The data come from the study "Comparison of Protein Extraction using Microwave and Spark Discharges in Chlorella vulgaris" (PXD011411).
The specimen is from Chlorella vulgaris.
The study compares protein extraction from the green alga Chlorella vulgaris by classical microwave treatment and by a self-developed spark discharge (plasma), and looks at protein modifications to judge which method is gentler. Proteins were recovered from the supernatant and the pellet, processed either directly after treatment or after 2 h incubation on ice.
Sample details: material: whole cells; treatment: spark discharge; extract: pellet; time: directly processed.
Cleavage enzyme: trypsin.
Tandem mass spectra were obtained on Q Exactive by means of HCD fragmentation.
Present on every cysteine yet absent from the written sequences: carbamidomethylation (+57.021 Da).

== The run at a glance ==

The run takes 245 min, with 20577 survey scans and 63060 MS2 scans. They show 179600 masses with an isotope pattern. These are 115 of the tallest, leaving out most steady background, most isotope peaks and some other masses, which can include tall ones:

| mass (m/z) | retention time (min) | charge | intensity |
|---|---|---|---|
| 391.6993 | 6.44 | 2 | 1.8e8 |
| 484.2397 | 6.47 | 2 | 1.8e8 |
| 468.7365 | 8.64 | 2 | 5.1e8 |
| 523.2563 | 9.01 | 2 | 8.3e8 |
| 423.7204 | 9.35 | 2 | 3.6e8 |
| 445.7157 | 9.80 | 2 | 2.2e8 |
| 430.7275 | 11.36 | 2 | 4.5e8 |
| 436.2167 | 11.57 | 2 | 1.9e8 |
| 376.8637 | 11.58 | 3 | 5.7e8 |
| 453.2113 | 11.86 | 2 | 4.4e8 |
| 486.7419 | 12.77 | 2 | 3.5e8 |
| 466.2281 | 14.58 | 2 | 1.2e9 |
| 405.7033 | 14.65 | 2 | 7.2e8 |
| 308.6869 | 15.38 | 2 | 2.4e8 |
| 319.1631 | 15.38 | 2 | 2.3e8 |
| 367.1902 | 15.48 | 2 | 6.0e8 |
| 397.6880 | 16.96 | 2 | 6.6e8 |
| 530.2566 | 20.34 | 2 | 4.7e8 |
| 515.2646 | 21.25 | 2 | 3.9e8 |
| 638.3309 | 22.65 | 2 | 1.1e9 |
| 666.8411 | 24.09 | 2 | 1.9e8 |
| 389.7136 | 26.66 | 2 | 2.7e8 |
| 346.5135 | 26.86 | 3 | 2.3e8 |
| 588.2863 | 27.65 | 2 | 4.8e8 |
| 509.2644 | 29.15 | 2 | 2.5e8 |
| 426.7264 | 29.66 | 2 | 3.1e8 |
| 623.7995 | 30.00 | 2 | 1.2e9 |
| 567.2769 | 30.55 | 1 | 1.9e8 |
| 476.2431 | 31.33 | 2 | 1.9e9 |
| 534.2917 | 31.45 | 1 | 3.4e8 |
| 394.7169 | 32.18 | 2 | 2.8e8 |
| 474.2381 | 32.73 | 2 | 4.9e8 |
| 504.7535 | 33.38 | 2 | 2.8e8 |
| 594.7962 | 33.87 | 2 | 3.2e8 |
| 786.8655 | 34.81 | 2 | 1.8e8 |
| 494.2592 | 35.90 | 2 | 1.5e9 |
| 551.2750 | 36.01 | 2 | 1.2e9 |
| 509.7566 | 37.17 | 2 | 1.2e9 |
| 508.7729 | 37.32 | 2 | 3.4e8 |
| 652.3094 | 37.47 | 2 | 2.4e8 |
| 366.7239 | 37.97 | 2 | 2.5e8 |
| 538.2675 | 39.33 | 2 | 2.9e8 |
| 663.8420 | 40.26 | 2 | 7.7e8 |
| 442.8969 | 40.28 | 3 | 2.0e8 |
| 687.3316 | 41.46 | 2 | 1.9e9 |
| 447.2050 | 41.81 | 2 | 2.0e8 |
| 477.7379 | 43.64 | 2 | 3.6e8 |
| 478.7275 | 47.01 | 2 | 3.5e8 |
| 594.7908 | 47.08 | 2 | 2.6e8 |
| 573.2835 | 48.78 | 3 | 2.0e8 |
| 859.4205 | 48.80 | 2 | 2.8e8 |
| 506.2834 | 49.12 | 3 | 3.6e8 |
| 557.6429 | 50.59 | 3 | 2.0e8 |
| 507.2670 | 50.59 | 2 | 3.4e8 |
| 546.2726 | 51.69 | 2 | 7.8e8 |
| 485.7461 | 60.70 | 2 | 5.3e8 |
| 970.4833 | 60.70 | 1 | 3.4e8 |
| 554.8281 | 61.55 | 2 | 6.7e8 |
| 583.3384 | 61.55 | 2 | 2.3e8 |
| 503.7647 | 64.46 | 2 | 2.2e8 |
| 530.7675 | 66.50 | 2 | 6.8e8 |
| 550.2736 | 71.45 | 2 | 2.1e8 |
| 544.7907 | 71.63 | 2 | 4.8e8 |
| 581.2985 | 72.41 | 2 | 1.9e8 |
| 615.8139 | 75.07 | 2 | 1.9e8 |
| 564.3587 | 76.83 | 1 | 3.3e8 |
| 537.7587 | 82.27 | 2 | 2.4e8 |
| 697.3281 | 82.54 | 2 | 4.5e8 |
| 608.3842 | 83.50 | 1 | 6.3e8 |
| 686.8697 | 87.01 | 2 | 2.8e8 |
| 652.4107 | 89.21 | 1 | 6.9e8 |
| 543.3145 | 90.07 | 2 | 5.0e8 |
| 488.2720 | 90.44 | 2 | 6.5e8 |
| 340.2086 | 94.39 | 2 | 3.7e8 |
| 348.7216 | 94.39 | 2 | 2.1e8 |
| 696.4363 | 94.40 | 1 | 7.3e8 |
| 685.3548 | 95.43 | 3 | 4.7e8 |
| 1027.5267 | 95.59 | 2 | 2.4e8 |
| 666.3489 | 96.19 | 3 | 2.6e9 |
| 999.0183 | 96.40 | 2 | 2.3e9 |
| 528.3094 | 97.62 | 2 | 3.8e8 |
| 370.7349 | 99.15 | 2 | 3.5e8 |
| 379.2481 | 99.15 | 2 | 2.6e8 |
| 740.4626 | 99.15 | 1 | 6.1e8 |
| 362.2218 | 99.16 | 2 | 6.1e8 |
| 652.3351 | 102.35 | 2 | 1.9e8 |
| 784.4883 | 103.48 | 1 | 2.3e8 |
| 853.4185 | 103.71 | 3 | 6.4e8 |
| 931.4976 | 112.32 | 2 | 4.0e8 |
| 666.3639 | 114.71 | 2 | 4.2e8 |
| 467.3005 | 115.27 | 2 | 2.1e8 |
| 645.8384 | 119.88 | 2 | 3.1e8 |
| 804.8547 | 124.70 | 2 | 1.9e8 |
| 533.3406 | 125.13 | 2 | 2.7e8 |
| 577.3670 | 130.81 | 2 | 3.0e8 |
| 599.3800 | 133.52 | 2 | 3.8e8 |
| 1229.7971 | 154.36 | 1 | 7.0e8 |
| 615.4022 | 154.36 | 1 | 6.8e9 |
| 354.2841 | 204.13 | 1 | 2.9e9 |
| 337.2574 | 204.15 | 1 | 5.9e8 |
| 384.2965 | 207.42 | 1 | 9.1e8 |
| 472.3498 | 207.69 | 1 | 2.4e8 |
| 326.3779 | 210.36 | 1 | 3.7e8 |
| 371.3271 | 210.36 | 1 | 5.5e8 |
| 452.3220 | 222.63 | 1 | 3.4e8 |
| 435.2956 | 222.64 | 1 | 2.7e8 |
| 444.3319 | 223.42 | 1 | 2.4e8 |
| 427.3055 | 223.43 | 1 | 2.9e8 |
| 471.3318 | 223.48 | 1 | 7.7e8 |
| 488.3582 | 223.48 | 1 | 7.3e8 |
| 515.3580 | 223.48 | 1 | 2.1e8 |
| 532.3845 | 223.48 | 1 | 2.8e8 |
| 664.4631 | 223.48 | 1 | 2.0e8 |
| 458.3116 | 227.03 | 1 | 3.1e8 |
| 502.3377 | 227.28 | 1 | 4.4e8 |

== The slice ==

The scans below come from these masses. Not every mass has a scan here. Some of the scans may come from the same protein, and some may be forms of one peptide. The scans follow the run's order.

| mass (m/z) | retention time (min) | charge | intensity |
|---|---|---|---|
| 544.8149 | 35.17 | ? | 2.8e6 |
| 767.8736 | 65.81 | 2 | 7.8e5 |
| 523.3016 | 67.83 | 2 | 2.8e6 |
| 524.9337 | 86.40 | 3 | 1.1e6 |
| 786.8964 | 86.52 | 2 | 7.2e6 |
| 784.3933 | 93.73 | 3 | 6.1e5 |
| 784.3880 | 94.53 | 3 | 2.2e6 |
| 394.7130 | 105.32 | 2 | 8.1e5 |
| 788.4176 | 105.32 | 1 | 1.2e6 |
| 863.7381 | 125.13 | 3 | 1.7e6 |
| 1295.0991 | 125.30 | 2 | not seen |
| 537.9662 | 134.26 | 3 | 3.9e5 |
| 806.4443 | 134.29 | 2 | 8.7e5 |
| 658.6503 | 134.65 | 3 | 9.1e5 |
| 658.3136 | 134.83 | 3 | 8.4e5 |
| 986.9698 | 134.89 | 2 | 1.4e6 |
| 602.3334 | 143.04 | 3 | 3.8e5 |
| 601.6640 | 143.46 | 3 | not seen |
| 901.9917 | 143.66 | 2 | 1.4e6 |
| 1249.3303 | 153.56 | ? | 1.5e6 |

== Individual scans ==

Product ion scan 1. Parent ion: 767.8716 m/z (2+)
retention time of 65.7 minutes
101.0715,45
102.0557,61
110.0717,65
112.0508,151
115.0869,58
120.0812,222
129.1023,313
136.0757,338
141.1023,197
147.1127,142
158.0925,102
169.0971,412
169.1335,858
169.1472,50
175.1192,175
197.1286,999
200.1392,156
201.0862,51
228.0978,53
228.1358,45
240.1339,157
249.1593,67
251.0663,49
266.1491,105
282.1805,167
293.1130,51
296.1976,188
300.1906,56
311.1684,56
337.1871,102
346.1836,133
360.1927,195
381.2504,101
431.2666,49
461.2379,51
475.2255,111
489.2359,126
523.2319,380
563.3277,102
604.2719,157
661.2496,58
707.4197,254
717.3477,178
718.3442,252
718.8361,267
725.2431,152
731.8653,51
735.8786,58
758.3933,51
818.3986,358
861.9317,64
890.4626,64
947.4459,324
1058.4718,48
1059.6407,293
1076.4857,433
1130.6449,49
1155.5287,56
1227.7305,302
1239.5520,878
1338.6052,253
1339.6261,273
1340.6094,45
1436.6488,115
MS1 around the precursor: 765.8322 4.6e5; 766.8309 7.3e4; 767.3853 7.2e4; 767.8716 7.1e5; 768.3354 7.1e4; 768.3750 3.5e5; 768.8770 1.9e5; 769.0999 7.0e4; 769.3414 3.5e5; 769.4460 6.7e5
Ranked matches:
* VPVYEETLEENGR | 0.99
Ions assigned:
ion	m/z
Imm-E	102.06
Imm-Y	136.08
y1-NH3	158.09
a2	169.13
y1	175.12
b2	197.13
internal YE	293.11
b3	296.20
y3	346.18
internal PVY	360.19
y4	475.23
internal PVYE	489.24
y5	604.27
b6	717.35
y12²⁺	718.34
b7	818.40
y8	947.45
y9-H2O	1058.47
y9	1076.49
y10	1239.55
y11	1338.61

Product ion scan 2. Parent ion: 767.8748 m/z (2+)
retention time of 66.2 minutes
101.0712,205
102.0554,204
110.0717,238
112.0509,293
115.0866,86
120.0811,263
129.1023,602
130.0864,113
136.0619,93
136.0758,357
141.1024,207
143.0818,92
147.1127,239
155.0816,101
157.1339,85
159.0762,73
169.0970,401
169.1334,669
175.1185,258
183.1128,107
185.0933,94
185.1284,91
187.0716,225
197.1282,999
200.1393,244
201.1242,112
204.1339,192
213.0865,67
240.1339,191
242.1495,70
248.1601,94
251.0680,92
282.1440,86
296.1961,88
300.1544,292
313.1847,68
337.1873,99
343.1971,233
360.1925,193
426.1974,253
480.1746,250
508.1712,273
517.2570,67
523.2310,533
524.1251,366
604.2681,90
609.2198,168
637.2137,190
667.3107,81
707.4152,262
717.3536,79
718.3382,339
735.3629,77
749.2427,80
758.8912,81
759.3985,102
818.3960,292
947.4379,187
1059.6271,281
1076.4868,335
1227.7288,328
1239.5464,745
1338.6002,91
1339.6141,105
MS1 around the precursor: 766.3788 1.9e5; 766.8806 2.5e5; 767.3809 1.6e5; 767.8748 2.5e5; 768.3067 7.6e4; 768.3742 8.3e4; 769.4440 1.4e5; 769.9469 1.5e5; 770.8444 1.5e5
Same precursor as scan 1. Shared peaks include that scan's b3, b7, y1, y5, y8, y9, y10 and y12²⁺.
Ranked matches:
* VPVYEETLEENGR | 0.99
Ions assigned:
ion	m/z
Imm-E	102.06
Imm-Y	136.08
a2	169.13
y1	175.12
b2	197.13
b3	296.20
internal PVY	360.19
y5	604.27
y12²⁺	718.34
b7	818.40
y8	947.44
y9	1076.49
y10	1239.55

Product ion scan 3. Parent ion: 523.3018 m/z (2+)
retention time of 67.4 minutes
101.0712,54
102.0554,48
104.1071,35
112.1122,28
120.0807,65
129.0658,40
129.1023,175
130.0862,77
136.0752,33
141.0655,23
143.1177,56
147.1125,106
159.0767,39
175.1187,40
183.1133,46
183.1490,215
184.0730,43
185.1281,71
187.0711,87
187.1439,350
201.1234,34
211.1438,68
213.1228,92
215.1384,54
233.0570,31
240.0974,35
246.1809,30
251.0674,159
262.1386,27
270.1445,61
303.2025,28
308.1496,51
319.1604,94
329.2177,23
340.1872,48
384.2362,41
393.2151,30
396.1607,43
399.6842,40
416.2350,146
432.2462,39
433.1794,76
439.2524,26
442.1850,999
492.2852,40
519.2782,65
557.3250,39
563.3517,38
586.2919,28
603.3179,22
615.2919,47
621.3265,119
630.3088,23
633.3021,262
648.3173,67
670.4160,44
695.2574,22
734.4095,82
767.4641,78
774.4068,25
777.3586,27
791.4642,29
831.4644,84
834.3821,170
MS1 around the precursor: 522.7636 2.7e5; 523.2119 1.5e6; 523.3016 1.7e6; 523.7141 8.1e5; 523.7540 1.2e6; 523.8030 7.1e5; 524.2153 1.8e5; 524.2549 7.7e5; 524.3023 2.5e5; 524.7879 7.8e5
Ranked matches:
* TIPLEVM(+15.99)VK | 0.99
Ions assigned:
ion	m/z
Imm-E	102.06
y1-H2O	129.10
y1-NH3	130.09
y1	147.11
a2	187.14
b2	215.14
y2	246.18
y3-CH4SO	329.22
internal PLE	340.19
y7-CH4SO²⁺	384.24
y3	393.22
y7²⁺	416.24
internal PLEV	439.25
y4	492.29
y5-CH4SO	557.33
internal PLEVM(+15.99)	586.29
y5-H2O	603.32
y5	621.33
y6-CH4SO	670.42
y6	734.41
y7-CH4SO	767.46
y7	831.46

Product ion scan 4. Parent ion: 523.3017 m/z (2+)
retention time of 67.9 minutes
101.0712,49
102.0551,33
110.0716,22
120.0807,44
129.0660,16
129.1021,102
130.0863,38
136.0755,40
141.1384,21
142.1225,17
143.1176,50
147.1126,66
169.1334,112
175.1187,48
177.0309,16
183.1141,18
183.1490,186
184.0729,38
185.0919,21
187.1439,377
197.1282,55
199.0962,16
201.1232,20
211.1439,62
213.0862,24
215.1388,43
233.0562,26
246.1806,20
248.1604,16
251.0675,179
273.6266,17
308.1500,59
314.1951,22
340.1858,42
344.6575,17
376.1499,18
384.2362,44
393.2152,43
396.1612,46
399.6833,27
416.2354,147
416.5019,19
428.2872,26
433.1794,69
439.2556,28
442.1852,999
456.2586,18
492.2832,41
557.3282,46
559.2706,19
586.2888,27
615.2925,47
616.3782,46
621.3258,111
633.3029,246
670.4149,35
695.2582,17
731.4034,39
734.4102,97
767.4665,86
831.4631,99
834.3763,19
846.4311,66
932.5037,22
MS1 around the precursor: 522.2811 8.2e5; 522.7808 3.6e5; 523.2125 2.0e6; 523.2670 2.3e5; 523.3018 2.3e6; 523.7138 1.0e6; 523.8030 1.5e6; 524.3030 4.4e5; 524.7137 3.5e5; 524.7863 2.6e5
The same precursor as scan 3. Shared peaks include that scan's y1, y2, y3, y4, y5, y6, y7 and y7²⁺.
Ranked matches:
* TIPLEVM(+15.99)VK | 0.99
Ions assigned:
ion	m/z
Imm-E	102.06
y1-H2O	129.10
y1-NH3	130.09
y1	147.11
a2	187.14
b2-H2O	197.13
b2	215.14
y2	246.18
internal PLE	340.19
internal EVM(+15.99)	376.15
y7-CH4SO²⁺	384.24
y3	393.22
y7²⁺	416.24
y4-CH4SO	428.29
internal PLEV	439.26
y4	492.28
y5-CH4SO	557.33
internal PLEVM(+15.99)	586.29
y5	621.33
y6-CH4SO	670.41
y6	734.41
y7-CH4SO	767.47
y7	831.46

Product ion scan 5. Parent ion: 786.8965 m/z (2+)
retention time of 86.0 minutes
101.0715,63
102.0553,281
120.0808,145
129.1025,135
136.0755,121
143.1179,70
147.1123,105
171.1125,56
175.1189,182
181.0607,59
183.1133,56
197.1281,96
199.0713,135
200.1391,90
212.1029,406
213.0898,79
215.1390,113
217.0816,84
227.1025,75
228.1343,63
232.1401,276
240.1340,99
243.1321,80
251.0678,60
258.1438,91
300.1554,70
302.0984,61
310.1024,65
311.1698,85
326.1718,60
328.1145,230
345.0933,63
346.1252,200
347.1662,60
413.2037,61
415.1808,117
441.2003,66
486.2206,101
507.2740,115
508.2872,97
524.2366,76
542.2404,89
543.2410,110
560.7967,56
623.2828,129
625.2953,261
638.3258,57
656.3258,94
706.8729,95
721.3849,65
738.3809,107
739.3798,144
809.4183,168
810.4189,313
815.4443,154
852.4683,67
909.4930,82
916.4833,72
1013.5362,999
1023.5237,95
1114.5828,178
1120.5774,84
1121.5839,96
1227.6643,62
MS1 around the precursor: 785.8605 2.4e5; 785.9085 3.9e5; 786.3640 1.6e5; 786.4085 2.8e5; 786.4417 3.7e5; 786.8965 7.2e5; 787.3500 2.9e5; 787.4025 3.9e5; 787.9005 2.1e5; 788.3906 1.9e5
Ranked matches:
* ESELTPTGANLLDGR | 0.99
Ions assigned:
ion	m/z
a1	102.06
y1	175.12
b2-H2O	199.07
b2	217.08
y2	232.14
internal TPT	300.16
b3-H2O	328.11
b3	346.13
y3	347.17
b4-H2O	441.20
y10²⁺	507.27
b5-H2O	542.24
y9	916.48
y10	1013.54
y11	1114.58
y12	1227.66

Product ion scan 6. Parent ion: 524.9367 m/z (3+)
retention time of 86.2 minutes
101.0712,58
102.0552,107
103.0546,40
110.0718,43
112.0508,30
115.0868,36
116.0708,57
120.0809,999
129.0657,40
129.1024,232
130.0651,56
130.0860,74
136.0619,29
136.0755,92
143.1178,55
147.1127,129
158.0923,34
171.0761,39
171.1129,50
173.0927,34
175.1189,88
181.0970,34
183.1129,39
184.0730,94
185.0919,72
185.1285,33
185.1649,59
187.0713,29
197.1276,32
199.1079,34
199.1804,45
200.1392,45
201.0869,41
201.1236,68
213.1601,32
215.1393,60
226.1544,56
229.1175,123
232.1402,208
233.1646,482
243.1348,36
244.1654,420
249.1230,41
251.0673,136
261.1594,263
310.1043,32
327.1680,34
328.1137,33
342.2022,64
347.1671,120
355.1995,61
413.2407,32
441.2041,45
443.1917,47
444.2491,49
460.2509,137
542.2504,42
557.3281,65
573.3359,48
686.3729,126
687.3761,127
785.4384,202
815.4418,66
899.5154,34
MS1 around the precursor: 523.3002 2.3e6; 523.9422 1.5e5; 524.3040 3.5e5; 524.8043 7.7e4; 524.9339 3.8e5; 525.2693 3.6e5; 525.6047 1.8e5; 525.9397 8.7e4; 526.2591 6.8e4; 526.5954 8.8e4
The same neutral mass as scan 5, in a different charge state and at about the same time. Shared peaks include scan 5's y1, y2 and y3.
Ranked matches:
* ESELTPTGANLLDGR | 0.90
Ions assigned:
ion	m/z
a1	102.06
y1-NH3	158.09
y1	175.12
y2	232.14
b3-H2O	328.11
y3	347.17
y4	460.25
b5-H2O	542.25
y5	573.34
y6	687.38
y8	815.44

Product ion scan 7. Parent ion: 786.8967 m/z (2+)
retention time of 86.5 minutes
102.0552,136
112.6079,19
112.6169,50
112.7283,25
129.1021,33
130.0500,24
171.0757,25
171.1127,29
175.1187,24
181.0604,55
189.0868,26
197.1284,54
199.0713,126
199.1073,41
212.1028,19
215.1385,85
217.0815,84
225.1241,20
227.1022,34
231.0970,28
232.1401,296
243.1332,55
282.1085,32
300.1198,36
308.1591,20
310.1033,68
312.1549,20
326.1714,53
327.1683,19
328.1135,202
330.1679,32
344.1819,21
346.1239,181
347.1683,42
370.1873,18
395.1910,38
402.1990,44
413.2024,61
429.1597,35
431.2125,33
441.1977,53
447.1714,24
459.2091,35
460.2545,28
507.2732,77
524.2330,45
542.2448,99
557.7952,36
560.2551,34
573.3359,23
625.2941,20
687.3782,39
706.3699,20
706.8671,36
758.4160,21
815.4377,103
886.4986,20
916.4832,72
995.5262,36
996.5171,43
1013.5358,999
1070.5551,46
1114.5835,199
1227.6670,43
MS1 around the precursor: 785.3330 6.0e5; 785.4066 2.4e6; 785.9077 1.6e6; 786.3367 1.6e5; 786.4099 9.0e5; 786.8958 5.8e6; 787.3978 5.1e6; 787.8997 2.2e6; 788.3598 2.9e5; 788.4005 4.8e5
The same precursor as scan 5. Shared peaks include scan 5's y1, y2, y3, y9, y10, y10²⁺, y11 and y12.
Ranked matches:
* ESELTPTGANLLDGR | 0.99
Ions assigned:
ion	m/z
a1	102.06
internal TP-CO	171.11
y1	175.12
a2	189.09
internal LT-H2O	197.13
b2-H2O	199.07
internal TP	199.11
internal LT	215.14
b2	217.08
internal EL-H2O	225.12
y2	232.14
internal EL	243.13
internal SEL-H2O	312.15
internal ELT-H2O	326.17
internal PTGA	327.17
b3-H2O	328.11
internal SEL	330.17
internal ELT	344.18
b3	346.12
y3	347.17
a4	431.21
b4-H2O	441.20
b4	459.21
y4	460.25
y10²⁺	507.27
b5-H2O	542.24
y11²⁺	557.80
b5	560.26
y5	573.34
y6	687.38
y7	758.42
y8	815.44
y9	916.48
y10-H2O	995.53
y10-NH3	996.52
y10	1013.54
y11	1114.58
y12	1227.67

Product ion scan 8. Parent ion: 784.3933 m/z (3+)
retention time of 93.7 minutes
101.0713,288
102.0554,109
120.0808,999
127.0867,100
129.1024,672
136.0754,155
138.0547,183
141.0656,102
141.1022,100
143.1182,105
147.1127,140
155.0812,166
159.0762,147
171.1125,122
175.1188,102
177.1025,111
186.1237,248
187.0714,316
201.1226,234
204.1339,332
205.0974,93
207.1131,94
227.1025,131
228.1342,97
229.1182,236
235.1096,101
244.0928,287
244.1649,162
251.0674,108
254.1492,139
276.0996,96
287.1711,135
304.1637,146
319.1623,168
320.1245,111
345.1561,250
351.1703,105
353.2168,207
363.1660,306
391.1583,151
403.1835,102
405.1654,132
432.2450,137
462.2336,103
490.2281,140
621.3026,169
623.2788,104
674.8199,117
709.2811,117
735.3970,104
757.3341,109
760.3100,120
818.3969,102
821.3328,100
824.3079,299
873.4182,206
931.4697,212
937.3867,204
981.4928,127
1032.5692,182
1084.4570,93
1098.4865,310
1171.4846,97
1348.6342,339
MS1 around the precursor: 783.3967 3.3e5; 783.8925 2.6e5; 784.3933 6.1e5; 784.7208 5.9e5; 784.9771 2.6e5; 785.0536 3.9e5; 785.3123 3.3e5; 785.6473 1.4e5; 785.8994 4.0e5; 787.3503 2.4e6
Ranked matches:
* ADGFVVQTGKPEGDSQGFVLDGK | 0.90
Ions assigned:
ion	m/z
Imm-Q	101.07
Imm-E	102.06
Imm-F	120.08
y1-H2O	129.10
y1	147.11
a2	159.08
y2-H2O	186.12
b2	187.07
y2	204.13
b3	244.09
internal TGK	287.17
internal GFV	304.16
y3	319.16
internal DGF	320.12
a4	363.17
b4	391.16
y4	432.25
a5	462.23
b5	490.23
y13²⁺	674.82
y7	735.40
b8	818.40
y17-NH3²⁺	873.42
y18²⁺	931.47
y13	1348.63

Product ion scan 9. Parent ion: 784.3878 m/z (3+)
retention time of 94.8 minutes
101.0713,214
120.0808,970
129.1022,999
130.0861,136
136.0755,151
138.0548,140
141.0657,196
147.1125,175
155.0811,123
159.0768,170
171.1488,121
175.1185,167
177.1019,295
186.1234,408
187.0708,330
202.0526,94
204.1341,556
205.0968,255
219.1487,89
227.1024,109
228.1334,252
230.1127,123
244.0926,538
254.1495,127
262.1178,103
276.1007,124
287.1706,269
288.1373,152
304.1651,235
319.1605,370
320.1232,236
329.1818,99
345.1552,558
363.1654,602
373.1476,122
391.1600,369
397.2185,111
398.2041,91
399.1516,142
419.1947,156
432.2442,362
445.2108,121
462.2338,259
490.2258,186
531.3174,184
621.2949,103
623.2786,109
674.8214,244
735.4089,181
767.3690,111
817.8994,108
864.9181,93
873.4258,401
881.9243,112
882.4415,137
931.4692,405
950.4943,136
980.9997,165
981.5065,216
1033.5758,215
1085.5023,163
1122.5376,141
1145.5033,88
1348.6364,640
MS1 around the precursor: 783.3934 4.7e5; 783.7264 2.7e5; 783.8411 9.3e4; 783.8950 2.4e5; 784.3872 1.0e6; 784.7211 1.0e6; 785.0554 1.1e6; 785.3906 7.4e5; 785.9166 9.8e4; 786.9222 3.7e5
The same precursor as scan 8. Shared peaks include scan 8's y1, y2, y3, y4, y7, y13, y13²⁺ and y18²⁺.
Ranked matches:
* ADGFVVQTGKPEGDSQGFVLDGK | 0.99
Ions assigned:
ion	m/z
Imm-Q	101.07
Imm-F	120.08
y1-H2O	129.10
y1-NH3	130.09
y1	147.11
a2	159.08
internal GF-CO	177.10
y2-H2O	186.12
b2	187.07
y2	204.13
internal GF	205.10
internal PE	227.10
internal VQ	228.13
internal QT	230.11
b3	244.09
internal TGK	287.17
internal GFV	304.17
y3	319.16
internal DGF	320.12
internal VQT	329.18
a4	363.17
b4-H2O	373.15
b4	391.16
internal PEGD	399.15
internal DGFV	419.19
y4	432.24
a5	462.23
b5	490.23
y5	531.32
y13²⁺	674.82
y7	735.41
y16²⁺	817.90
y17-NH3²⁺	873.43
y17²⁺	881.92
y18²⁺	931.47
y9	950.49
y19²⁺	981.00
y19²⁺ iso1	981.51
y11	1122.54
y13	1348.64

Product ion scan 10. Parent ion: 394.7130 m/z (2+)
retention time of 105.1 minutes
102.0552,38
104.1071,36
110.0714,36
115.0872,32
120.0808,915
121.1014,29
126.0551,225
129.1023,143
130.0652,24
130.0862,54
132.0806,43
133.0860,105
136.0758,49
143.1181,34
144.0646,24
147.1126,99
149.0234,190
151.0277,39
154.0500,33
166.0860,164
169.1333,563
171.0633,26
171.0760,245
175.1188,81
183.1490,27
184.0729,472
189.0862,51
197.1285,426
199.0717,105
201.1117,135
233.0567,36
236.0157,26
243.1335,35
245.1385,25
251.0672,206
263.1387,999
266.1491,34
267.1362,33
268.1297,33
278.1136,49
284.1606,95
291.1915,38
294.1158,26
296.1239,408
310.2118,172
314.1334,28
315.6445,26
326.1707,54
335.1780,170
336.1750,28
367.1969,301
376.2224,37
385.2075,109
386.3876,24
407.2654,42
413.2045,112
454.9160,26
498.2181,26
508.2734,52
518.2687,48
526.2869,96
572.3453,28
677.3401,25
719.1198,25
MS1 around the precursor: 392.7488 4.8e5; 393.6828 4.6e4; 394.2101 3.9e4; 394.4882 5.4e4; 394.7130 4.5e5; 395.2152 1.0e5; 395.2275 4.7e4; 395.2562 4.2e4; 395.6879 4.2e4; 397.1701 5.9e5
Ranked matches:
* ESPVLPF | 0.95
Ions assigned:
ion	m/z
a1	102.06
Imm-F	120.08
y1	166.09
a2	189.09
b2-H2O	199.07
y2	263.14
internal SPV-H2O	266.15
internal SPV	284.16
b3-H2O	296.12
internal PVL	310.21
b3	314.13
y3	376.22
a4	385.21
internal PVLP	407.27
b4	413.20
b5-H2O	508.27
b5	526.29
y5	572.35

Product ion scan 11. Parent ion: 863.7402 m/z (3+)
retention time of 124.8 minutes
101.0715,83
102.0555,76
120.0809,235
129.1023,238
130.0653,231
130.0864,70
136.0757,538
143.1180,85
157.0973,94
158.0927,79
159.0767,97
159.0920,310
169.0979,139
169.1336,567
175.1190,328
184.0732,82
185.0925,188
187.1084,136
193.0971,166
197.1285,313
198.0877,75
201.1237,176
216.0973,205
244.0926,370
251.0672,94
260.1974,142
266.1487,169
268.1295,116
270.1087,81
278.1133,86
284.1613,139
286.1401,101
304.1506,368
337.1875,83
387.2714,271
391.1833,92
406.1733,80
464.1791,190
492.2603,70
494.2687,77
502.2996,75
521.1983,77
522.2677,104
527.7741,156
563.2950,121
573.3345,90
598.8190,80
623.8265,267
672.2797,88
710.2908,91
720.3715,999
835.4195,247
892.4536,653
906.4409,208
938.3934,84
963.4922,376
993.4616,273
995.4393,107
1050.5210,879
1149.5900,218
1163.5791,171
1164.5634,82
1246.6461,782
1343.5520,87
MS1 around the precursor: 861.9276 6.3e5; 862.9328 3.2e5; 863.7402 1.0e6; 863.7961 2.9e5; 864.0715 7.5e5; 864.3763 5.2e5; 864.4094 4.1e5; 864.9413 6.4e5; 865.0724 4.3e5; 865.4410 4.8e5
Ranked matches:
* GGTM(+15.99)TM(+15.99)VLDGYNAPVSAGDFADLVR | 0.99
Ions assigned:
ion	m/z
Imm-F	120.08
Imm-Y	136.08
y1-NH3	158.09
internal GT	159.08
internal AP	169.10
internal PV-CO	169.13
y1	175.12
internal VS	187.11
internal PV	197.13
b3-H2O	198.09
b3	216.10
internal AGD	244.09
internal PVS-H2O	266.15
internal YN	278.11
internal PVS	284.16
internal LDG	286.14
y3	387.27
internal GYNA	406.17
b5	464.18
y4	502.30
y5	573.33
y12²⁺	623.83
b7	710.29
y7	835.42
y8	892.45
b9	938.39
y9	963.49
y10	1050.52
y11	1149.59
y12	1246.65
b13	1343.55

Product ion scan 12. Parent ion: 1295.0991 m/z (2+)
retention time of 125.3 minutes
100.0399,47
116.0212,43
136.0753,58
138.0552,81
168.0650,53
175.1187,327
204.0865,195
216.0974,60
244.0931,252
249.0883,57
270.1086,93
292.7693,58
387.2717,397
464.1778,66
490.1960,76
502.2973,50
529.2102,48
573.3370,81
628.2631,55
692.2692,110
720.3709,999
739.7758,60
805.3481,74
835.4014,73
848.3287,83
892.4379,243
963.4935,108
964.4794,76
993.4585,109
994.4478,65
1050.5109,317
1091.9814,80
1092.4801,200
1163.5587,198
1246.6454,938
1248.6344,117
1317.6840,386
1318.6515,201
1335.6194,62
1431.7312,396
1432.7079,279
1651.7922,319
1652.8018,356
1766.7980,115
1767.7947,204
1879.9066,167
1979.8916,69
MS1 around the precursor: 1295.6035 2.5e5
Same neutral mass as scan 11, at another charge and at about the same time. Recurring here: that scan's y1, y3, y4, y5, y8, y9, y10 and y12.
Ranked matches:
* GGTM(+15.99)TM(+15.99)VLDGYNAPVSAGDFADLVR | 0.99
Ions assigned:
ion	m/z
Imm-Y	136.08
y1	175.12
b3	216.10
internal AGD	244.09
internal TM(+15.99)	249.09
y3	387.27
b5	464.18
y4	502.30
y5	573.34
b7-H2O	692.27
b8-H2O	805.35
y8	892.44
y9	963.49
y10	1050.51
y12	1246.65
y13	1317.68
y14	1431.73
y16	1651.79
y16 iso1	1652.80
y18	1879.91

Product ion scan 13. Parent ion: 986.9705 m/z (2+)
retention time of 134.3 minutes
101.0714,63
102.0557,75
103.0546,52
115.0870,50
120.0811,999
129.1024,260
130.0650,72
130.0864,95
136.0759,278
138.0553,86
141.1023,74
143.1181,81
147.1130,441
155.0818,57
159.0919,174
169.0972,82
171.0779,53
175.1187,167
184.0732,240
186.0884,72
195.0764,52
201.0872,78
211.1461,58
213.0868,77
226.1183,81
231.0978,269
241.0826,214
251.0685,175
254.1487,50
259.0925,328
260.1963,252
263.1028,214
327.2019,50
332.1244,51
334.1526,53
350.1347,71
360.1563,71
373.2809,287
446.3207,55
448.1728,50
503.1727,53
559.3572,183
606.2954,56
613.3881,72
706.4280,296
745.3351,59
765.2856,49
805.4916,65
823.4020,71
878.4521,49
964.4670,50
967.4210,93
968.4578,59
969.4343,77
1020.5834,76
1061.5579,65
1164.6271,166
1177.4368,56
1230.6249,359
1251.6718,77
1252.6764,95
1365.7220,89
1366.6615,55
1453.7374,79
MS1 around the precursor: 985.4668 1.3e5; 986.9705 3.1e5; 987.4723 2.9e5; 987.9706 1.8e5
Ranked matches:
* EEFDSNSGSSQVFWLLK | 0.99
Ions assigned:
ion	m/z
Imm-Q	101.07
a1	102.06
Imm-F	120.08
y1-H2O	129.10
y1-NH3	130.09
y1	147.11
Imm-W	159.09
a2	231.10
b2-H2O	241.08
b2	259.09
y2	260.20
internal FD	263.10
internal FDS-H2O	332.12
internal FW	334.15
internal FDS	350.13
y3	373.28
b4-H2O	503.17
y4	559.36
y5	706.43
y6	805.49
y8	1020.58
y10	1164.63
y11	1251.67
y11 iso1	1252.68
y12	1365.72

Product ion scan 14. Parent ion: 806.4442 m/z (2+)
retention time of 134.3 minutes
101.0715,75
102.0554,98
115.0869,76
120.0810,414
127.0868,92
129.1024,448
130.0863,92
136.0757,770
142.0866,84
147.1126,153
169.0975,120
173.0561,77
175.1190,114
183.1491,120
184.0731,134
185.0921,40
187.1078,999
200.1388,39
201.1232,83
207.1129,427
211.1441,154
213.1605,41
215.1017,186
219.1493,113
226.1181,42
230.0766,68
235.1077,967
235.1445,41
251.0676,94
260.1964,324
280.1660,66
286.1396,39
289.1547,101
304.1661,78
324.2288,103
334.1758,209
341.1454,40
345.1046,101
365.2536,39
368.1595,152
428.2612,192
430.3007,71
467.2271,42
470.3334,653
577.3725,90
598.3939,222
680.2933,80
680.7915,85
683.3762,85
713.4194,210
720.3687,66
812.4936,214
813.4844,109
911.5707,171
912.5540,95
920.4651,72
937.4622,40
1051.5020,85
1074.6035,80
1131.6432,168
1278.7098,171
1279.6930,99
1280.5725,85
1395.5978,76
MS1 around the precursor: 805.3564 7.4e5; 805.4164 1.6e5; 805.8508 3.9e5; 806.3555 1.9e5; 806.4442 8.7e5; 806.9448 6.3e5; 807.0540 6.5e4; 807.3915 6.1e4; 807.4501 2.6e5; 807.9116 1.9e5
Ranked matches:
* YAVFGYVVDGAPLLK | 0.99
Ions assigned:
ion	m/z
Imm-F	120.08
y1-H2O	129.10
y1-NH3	130.09
Imm-Y	136.08
y1	147.11
internal AP	169.10
internal DG	173.06
internal PL-CO	183.15
internal VD-CO	187.11
a2	207.11
internal PL	211.14
internal VD	215.10
internal GAP	226.12
b2	235.11
y2	260.20
internal VFG	304.17
internal PLL	324.23
b3	334.18
internal DGAP	341.15
internal FGY	368.16
internal VFGY	467.23
y4	470.33
y6	598.39
y7	713.42
y8	812.49
y11	1131.64
y12	1278.71

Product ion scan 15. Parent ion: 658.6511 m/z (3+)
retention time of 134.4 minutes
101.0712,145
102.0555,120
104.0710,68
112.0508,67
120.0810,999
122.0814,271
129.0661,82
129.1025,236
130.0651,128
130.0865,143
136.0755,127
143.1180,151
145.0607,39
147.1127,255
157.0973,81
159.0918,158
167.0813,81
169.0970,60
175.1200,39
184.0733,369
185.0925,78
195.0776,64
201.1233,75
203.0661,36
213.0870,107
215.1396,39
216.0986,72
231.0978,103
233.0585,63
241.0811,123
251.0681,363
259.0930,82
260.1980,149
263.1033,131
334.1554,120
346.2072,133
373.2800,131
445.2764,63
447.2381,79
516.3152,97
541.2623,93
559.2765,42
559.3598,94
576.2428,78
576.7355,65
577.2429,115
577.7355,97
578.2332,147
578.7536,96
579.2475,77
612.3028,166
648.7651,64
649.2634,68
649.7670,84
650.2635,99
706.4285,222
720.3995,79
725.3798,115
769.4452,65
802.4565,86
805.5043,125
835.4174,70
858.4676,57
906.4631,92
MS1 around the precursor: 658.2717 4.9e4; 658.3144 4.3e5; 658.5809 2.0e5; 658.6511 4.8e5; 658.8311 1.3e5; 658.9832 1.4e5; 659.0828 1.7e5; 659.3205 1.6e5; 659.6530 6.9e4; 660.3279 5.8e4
Ranked matches:
* EEFDSNSGSSQVFWLLK at M+1 | 0.90
Ions assigned:
ion	m/z
Imm-Q	101.07
a1	102.06
Imm-F	120.08
y1-H2O	129.10
y1-NH3	130.09
y1	147.11
Imm-W	159.09
a2	231.10
b2-H2O	241.08
b2	259.09
y2	260.20
y3	373.28
internal FWL	447.24
y4	559.36
y5	706.43
y6	805.50

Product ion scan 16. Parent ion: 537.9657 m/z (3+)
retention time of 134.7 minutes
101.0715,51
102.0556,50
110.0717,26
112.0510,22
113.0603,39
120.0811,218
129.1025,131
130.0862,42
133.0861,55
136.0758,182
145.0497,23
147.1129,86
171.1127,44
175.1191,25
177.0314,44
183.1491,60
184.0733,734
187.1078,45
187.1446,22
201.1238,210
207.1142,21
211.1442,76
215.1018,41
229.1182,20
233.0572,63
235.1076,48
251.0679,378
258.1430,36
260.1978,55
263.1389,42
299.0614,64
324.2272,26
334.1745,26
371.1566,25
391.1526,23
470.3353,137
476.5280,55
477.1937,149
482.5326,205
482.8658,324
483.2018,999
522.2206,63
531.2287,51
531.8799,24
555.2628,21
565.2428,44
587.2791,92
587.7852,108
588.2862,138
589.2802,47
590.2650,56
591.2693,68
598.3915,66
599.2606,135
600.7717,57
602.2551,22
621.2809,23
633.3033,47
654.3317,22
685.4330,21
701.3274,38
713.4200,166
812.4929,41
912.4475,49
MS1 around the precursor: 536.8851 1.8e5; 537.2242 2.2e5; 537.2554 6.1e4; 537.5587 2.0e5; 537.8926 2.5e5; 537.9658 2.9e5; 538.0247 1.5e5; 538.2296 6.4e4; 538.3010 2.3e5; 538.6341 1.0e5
The same neutral mass as scan 14, at another charge and at about the same time. Recurring here: scan 14's b2, b3, y1, y2, y4, y6, y7 and y8.
Ranked matches:
* YAVFGYVVDGAPLLK | 0.99
Ions assigned:
ion	m/z
Imm-F	120.08
y1-H2O	129.10
y1-NH3	130.09
Imm-Y	136.08
y1	147.11
y3²⁺	187.14
a2	207.11
b2	235.11
y2	260.20
b3	334.17
y4	470.34
y6	598.39
b6	701.33
y7	713.42
y8	812.49

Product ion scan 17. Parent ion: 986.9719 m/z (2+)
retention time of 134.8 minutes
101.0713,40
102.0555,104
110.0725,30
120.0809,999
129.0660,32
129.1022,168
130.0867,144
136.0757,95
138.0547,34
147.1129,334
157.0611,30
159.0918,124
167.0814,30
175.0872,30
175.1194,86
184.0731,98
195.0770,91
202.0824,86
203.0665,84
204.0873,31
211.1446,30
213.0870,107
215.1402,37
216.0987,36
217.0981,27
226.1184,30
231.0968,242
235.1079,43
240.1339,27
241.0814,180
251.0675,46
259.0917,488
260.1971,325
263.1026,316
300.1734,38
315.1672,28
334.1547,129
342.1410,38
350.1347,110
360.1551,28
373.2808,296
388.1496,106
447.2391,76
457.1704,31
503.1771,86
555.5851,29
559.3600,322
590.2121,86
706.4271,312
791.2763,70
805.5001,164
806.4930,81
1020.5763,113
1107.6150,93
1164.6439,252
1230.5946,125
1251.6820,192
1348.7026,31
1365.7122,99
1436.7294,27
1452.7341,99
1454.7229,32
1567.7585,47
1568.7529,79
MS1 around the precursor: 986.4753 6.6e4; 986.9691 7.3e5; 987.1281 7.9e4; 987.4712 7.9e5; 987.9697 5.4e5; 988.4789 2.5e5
The same precursor as scan 13. Recurring here: that scan's y3, y4, y5, y6, y8, y10, y11 and y12.
Ranked matches:
* EEFDSNSGSSQVFWLLK | 0.99
Ions assigned:
ion	m/z
Imm-Q	101.07
a1	102.06
Imm-F	120.08
y1-H2O	129.10
y1-NH3	130.09
y1	147.11
Imm-W	159.09
internal SN-H2O	184.07
internal SN	202.08
internal DS	203.07
internal SQ	216.10
a2	231.10
internal FD-CO	235.11
b2-H2O	241.08
b2	259.09
y2	260.20
internal FD	263.10
internal SQV	315.17
internal FW	334.15
internal FDS	350.13
y3	373.28
b3-H2O	388.15
internal FWL	447.24
b4-H2O	503.18
y4	559.36
b5-H2O	590.21
y5	706.43
b7-H2O	791.28
y6	805.50
y8	1020.58
y9	1107.62
y10	1164.64
y11	1251.68
y12-NH3	1348.70
y12	1365.71
y13	1452.73
y14	1567.76
y14 iso1	1568.75

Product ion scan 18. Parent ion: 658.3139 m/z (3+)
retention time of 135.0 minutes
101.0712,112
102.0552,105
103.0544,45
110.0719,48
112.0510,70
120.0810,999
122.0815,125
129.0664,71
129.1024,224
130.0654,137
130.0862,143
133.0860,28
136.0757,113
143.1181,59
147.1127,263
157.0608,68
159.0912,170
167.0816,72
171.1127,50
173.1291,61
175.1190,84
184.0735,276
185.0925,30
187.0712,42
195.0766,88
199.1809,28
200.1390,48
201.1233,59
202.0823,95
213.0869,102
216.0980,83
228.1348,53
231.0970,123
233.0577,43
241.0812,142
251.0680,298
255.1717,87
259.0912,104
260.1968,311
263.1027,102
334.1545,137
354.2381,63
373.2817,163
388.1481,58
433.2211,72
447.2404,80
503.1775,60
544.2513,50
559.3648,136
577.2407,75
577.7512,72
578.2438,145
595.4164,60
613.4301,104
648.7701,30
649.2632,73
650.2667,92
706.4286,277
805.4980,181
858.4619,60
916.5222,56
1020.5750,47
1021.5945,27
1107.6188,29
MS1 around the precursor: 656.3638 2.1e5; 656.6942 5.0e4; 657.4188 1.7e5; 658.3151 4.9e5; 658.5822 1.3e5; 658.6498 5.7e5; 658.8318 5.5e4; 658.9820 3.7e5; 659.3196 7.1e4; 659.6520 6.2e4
Same neutral mass as scan 13, in a different charge state. Recurring here: scan 13's b2, y1, y2, y3, y4, y5 and y6.
Ranked matches:
* EEFDSNSGSSQVFWLLK | 0.99
Ions assigned:
ion	m/z
Imm-Q	101.07
a1	102.06
Imm-F	120.08
y1-H2O	129.10
y1-NH3	130.09
y1	147.11
Imm-W	159.09
internal SN-H2O	184.07
internal QV-CO	200.14
internal SN	202.08
internal SQ	216.10
internal QV	228.13
a2	231.10
b2-H2O	241.08
b2	259.09
y2	260.20
internal FD	263.10
internal FW	334.15
y3	373.28
b3-H2O	388.15
internal VFW	433.22
internal FWL	447.24
b4-H2O	503.18
y4	559.36
y5	706.43
y6	805.50
y7-NH3	916.52
y9	1107.62

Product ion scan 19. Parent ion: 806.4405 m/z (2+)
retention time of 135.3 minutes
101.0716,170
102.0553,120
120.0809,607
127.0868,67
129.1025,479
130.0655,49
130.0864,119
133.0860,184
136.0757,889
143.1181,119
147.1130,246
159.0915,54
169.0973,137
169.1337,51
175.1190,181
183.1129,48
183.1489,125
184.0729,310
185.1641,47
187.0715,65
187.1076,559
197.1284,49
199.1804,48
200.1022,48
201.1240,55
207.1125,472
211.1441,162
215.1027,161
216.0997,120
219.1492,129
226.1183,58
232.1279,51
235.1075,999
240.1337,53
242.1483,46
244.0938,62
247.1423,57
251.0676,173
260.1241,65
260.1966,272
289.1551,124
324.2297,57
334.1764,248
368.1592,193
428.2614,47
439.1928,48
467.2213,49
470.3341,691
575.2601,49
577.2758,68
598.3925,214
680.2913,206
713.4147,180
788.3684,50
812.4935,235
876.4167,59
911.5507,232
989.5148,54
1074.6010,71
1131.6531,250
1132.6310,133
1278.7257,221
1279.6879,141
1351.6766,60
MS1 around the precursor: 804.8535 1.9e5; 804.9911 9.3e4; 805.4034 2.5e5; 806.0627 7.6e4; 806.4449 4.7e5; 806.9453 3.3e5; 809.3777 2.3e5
Same precursor as scan 14. Shared peaks include that scan's y1, y2, y4, y6, y7, y8, y11 and y12.
Ranked matches:
* YAVFGYVVDGAPLLK | 0.99
Ions assigned:
ion	m/z
Imm-F	120.08
y1-H2O	129.10
y1-NH3	130.09
Imm-Y	136.08
y1	147.11
internal AP	169.10
internal PL-CO	183.15
internal VD-CO	187.11
a2	207.11
internal PL	211.14
internal VD	215.10
internal VF-CO	219.15
internal GAP	226.12
b2	235.11
internal DGA	244.09
internal VF	247.14
y2	260.20
internal PLL	324.23
b3	334.18
internal FGY	368.16
y4	470.33
y6	598.39
y7	713.41
y8	812.49
y9	911.55
y10	1074.60
y11	1131.65
y12	1278.73

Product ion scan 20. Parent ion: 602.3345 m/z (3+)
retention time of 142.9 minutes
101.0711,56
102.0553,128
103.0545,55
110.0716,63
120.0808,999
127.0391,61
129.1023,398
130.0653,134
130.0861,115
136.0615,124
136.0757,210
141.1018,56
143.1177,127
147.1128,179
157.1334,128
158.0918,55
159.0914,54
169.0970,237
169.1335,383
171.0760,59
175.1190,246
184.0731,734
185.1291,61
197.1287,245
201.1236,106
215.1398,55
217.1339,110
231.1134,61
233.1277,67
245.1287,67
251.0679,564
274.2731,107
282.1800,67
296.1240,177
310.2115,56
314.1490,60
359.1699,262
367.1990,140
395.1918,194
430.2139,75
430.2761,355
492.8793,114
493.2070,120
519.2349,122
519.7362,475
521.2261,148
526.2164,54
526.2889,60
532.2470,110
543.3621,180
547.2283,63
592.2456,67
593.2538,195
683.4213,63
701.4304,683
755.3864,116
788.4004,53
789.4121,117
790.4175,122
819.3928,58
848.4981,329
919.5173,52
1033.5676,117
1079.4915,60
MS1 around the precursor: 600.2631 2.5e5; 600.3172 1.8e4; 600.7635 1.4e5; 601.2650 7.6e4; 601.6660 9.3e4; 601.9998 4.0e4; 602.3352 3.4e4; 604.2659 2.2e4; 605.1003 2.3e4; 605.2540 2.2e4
Ranked matches:
* ESPVLPFNAFGTLAIAR at M+2 | 0.90
Ions assigned:
ion	m/z
a1	102.06
Imm-F	120.08
y1-NH3	158.09
y1	175.12
b3-H2O	296.12
internal PVL	310.21
internal PFN	359.17
b4-H2O	395.19
y4	430.28
b5	526.29
y5	543.36
y7-H2O	683.42
y7	701.43
y8	848.50

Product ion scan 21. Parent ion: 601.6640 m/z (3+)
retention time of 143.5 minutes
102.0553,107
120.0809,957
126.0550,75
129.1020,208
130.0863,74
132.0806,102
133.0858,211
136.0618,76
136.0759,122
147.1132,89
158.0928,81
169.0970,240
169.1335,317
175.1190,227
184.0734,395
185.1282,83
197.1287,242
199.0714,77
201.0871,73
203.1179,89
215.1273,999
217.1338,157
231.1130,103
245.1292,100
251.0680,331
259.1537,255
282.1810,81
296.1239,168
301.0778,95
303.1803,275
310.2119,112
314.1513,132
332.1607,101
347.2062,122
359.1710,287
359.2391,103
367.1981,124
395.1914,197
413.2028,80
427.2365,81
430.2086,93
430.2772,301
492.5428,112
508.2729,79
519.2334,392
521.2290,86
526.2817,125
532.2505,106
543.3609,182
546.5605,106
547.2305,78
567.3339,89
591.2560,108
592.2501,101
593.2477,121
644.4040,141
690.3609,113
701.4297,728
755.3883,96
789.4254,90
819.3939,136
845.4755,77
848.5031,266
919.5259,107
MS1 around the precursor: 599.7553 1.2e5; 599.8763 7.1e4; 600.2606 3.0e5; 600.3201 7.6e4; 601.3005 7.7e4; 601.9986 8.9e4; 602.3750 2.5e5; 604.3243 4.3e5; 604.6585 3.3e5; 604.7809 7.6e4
Ranked matches:
* ESPVLPFNAFGTLAIAR | 0.99
Ions assigned:
ion	m/z
a1	102.06
Imm-F	120.08
y1-NH3	158.09
y1	175.12
b2-H2O	199.07
b3-H2O	296.12
internal PVL	310.21
internal PFN	359.17
y3	359.24
b4-H2O	395.19
b4	413.20
internal PFNA	430.21
y4	430.28
b5-H2O	508.27
b5	526.28
y5	543.36
y6	644.40
y7	701.43
y8	848.50
y9	919.53

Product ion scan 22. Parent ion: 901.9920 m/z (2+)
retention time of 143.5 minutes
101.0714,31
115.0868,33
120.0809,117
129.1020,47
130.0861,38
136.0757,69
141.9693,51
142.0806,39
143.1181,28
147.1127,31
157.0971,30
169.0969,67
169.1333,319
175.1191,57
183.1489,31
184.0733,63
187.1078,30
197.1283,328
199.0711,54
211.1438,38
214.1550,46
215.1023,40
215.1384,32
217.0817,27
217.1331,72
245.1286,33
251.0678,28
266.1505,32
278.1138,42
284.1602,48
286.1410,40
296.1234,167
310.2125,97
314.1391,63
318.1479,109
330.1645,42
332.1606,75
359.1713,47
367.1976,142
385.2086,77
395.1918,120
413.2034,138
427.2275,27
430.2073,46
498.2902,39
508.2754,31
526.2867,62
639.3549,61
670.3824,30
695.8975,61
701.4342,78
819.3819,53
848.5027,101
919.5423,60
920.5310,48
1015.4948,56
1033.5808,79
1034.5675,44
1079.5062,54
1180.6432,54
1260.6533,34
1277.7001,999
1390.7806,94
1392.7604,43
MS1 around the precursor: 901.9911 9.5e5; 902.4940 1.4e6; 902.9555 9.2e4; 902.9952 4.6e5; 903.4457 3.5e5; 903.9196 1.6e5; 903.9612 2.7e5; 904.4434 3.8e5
Same neutral mass as scan 21, in a different charge state and at about the same time. Shared peaks include that scan's b4, b5, y1, y7, y8 and y9.
Ranked matches:
* ESPVLPFNAFGTLAIAR | 0.99
Ions assigned:
ion	m/z
Imm-F	120.08
internal PV-CO	169.13
y1	175.12
internal LP-CO	183.15
internal PV	197.13
b2-H2O	199.07
internal LP	211.14
internal TL	215.14
b2	217.08
internal PF-CO	217.13
internal PF	245.13
internal SPV-H2O	266.15
internal SPV	284.16
a3	286.14
b3-H2O	296.12
internal PVL	310.21
b3	314.14
internal PFN	359.17
a4	385.21
b4-H2O	395.19
b4	413.20
internal PFNA	430.21
a5	498.29
b5-H2O	508.28
b5	526.29
y12²⁺	639.35
y13²⁺	695.90
y7	701.43
y8	848.50
y9	919.54
y10	1033.58
y11	1180.64
y12	1277.70
y13	1390.78

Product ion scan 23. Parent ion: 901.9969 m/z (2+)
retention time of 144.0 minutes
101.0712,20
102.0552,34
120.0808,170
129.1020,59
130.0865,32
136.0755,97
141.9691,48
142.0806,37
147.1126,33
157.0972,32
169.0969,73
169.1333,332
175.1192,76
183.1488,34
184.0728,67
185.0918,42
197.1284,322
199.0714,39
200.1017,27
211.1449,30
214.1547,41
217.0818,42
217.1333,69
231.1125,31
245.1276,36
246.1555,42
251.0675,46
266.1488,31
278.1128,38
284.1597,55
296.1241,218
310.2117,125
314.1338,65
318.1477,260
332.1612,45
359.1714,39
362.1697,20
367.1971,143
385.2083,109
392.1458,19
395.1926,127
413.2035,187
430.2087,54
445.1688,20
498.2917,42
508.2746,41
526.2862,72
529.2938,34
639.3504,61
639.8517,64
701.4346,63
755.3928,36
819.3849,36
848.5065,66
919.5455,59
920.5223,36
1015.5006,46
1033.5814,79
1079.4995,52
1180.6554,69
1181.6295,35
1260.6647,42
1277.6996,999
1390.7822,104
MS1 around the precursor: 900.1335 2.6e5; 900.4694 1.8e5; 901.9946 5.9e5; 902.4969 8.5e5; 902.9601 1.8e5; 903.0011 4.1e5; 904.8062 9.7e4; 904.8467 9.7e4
Same neutral mass as scan 21, at another charge. The peaks in common include scan 21's b4, b5, y1, y7, y8 and y9.
Ranked matches:
* ESPVLPFNAFGTLAIAR | 0.99
Ions assigned:
ion	m/z
a1	102.06
Imm-F	120.08
internal SP-CO	157.10
internal PV-CO	169.13
y1	175.12
internal LP-CO	183.15
internal SP	185.09
internal PV	197.13
b2-H2O	199.07
internal LP	211.14
b2	217.08
internal PF-CO	217.13
internal PF	245.13
y2	246.16
internal SPV-H2O	266.15
internal SPV	284.16
b3-H2O	296.12
internal PVL	310.21
b3	314.13
internal PFN	359.17
a4	385.21
b4-H2O	395.19
b4	413.20
internal PFNA	430.21
a5	498.29
b5-H2O	508.27
b5	526.29
y12²⁺	639.35
y12²⁺ iso1	639.85
y7	701.43
y8	848.51
y9	919.55
y10	1033.58
y11	1180.66
y12-NH3	1260.66
y12	1277.70
y13	1390.78

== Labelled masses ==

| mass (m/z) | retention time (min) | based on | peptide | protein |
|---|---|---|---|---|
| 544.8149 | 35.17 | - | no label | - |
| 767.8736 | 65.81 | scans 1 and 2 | VPVYEETLEENGR | peptidylprolyl isomerase (A0A9D4TM31) |
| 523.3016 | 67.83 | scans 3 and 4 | TIPLEVM(+15.99)VK | peptidylprolyl isomerase (A0A9D4TM31) |
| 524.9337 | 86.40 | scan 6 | ESELTPTGANLLDGR | peptidylprolyl isomerase (A0A9D4TM31) |
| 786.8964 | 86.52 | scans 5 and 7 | ESELTPTGANLLDGR | peptidylprolyl isomerase (A0A9D4TM31) |
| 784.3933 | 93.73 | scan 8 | ADGFVVQTGKPEGDSQGFVLDGK | peptidylprolyl isomerase (A0A9D4TM31) |
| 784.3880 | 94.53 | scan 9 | ADGFVVQTGKPEGDSQGFVLDGK | peptidylprolyl isomerase (A0A9D4TM31) |
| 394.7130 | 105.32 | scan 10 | ESPVLPF | peptidylprolyl isomerase (A0A9D4TM31) |
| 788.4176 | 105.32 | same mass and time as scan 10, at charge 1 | ESPVLPF | peptidylprolyl isomerase (A0A9D4TM31) |
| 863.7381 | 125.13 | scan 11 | GGTM(+15.99)TM(+15.99)VLDGYNAPVSAGDFADLVR | peptidylprolyl isomerase (A0A9D4TM31) |
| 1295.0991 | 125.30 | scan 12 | GGTM(+15.99)TM(+15.99)VLDGYNAPVSAGDFADLVR | peptidylprolyl isomerase (A0A9D4TM31) |
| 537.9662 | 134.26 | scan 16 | YAVFGYVVDGAPLLK | peptidylprolyl isomerase (A0A9D4TM31) |
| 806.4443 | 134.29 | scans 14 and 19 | YAVFGYVVDGAPLLK | peptidylprolyl isomerase (A0A9D4TM31) |
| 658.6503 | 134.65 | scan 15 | EEFDSNSGSSQVFWLLK at M+1 | peptidylprolyl isomerase (A0A9D4TM31) |
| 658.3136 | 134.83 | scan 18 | EEFDSNSGSSQVFWLLK | peptidylprolyl isomerase (A0A9D4TM31) |
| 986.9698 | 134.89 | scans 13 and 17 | EEFDSNSGSSQVFWLLK | peptidylprolyl isomerase (A0A9D4TM31) |
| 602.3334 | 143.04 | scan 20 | ESPVLPFNAFGTLAIAR at M+2 | peptidylprolyl isomerase (A0A9D4TM31) |
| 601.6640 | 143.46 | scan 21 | ESPVLPFNAFGTLAIAR | peptidylprolyl isomerase (A0A9D4TM31) |
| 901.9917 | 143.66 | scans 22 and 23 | ESPVLPFNAFGTLAIAR | peptidylprolyl isomerase (A0A9D4TM31) |
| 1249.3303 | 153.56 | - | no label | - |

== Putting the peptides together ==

- Scans 1, 2, 3, 4, 5, 6, 7, 8, 9, 10, 11, 12, 13, 14, 15, 16, 17, 18, 19, 20, 21, 22 and 23: 9 peptides of peptidylprolyl isomerase (D9Q98_005486, A0A9D4TM31). These scans cover residues 239-263, 275-297, 300-308, 312-324 and 327-390 of its 414 residues.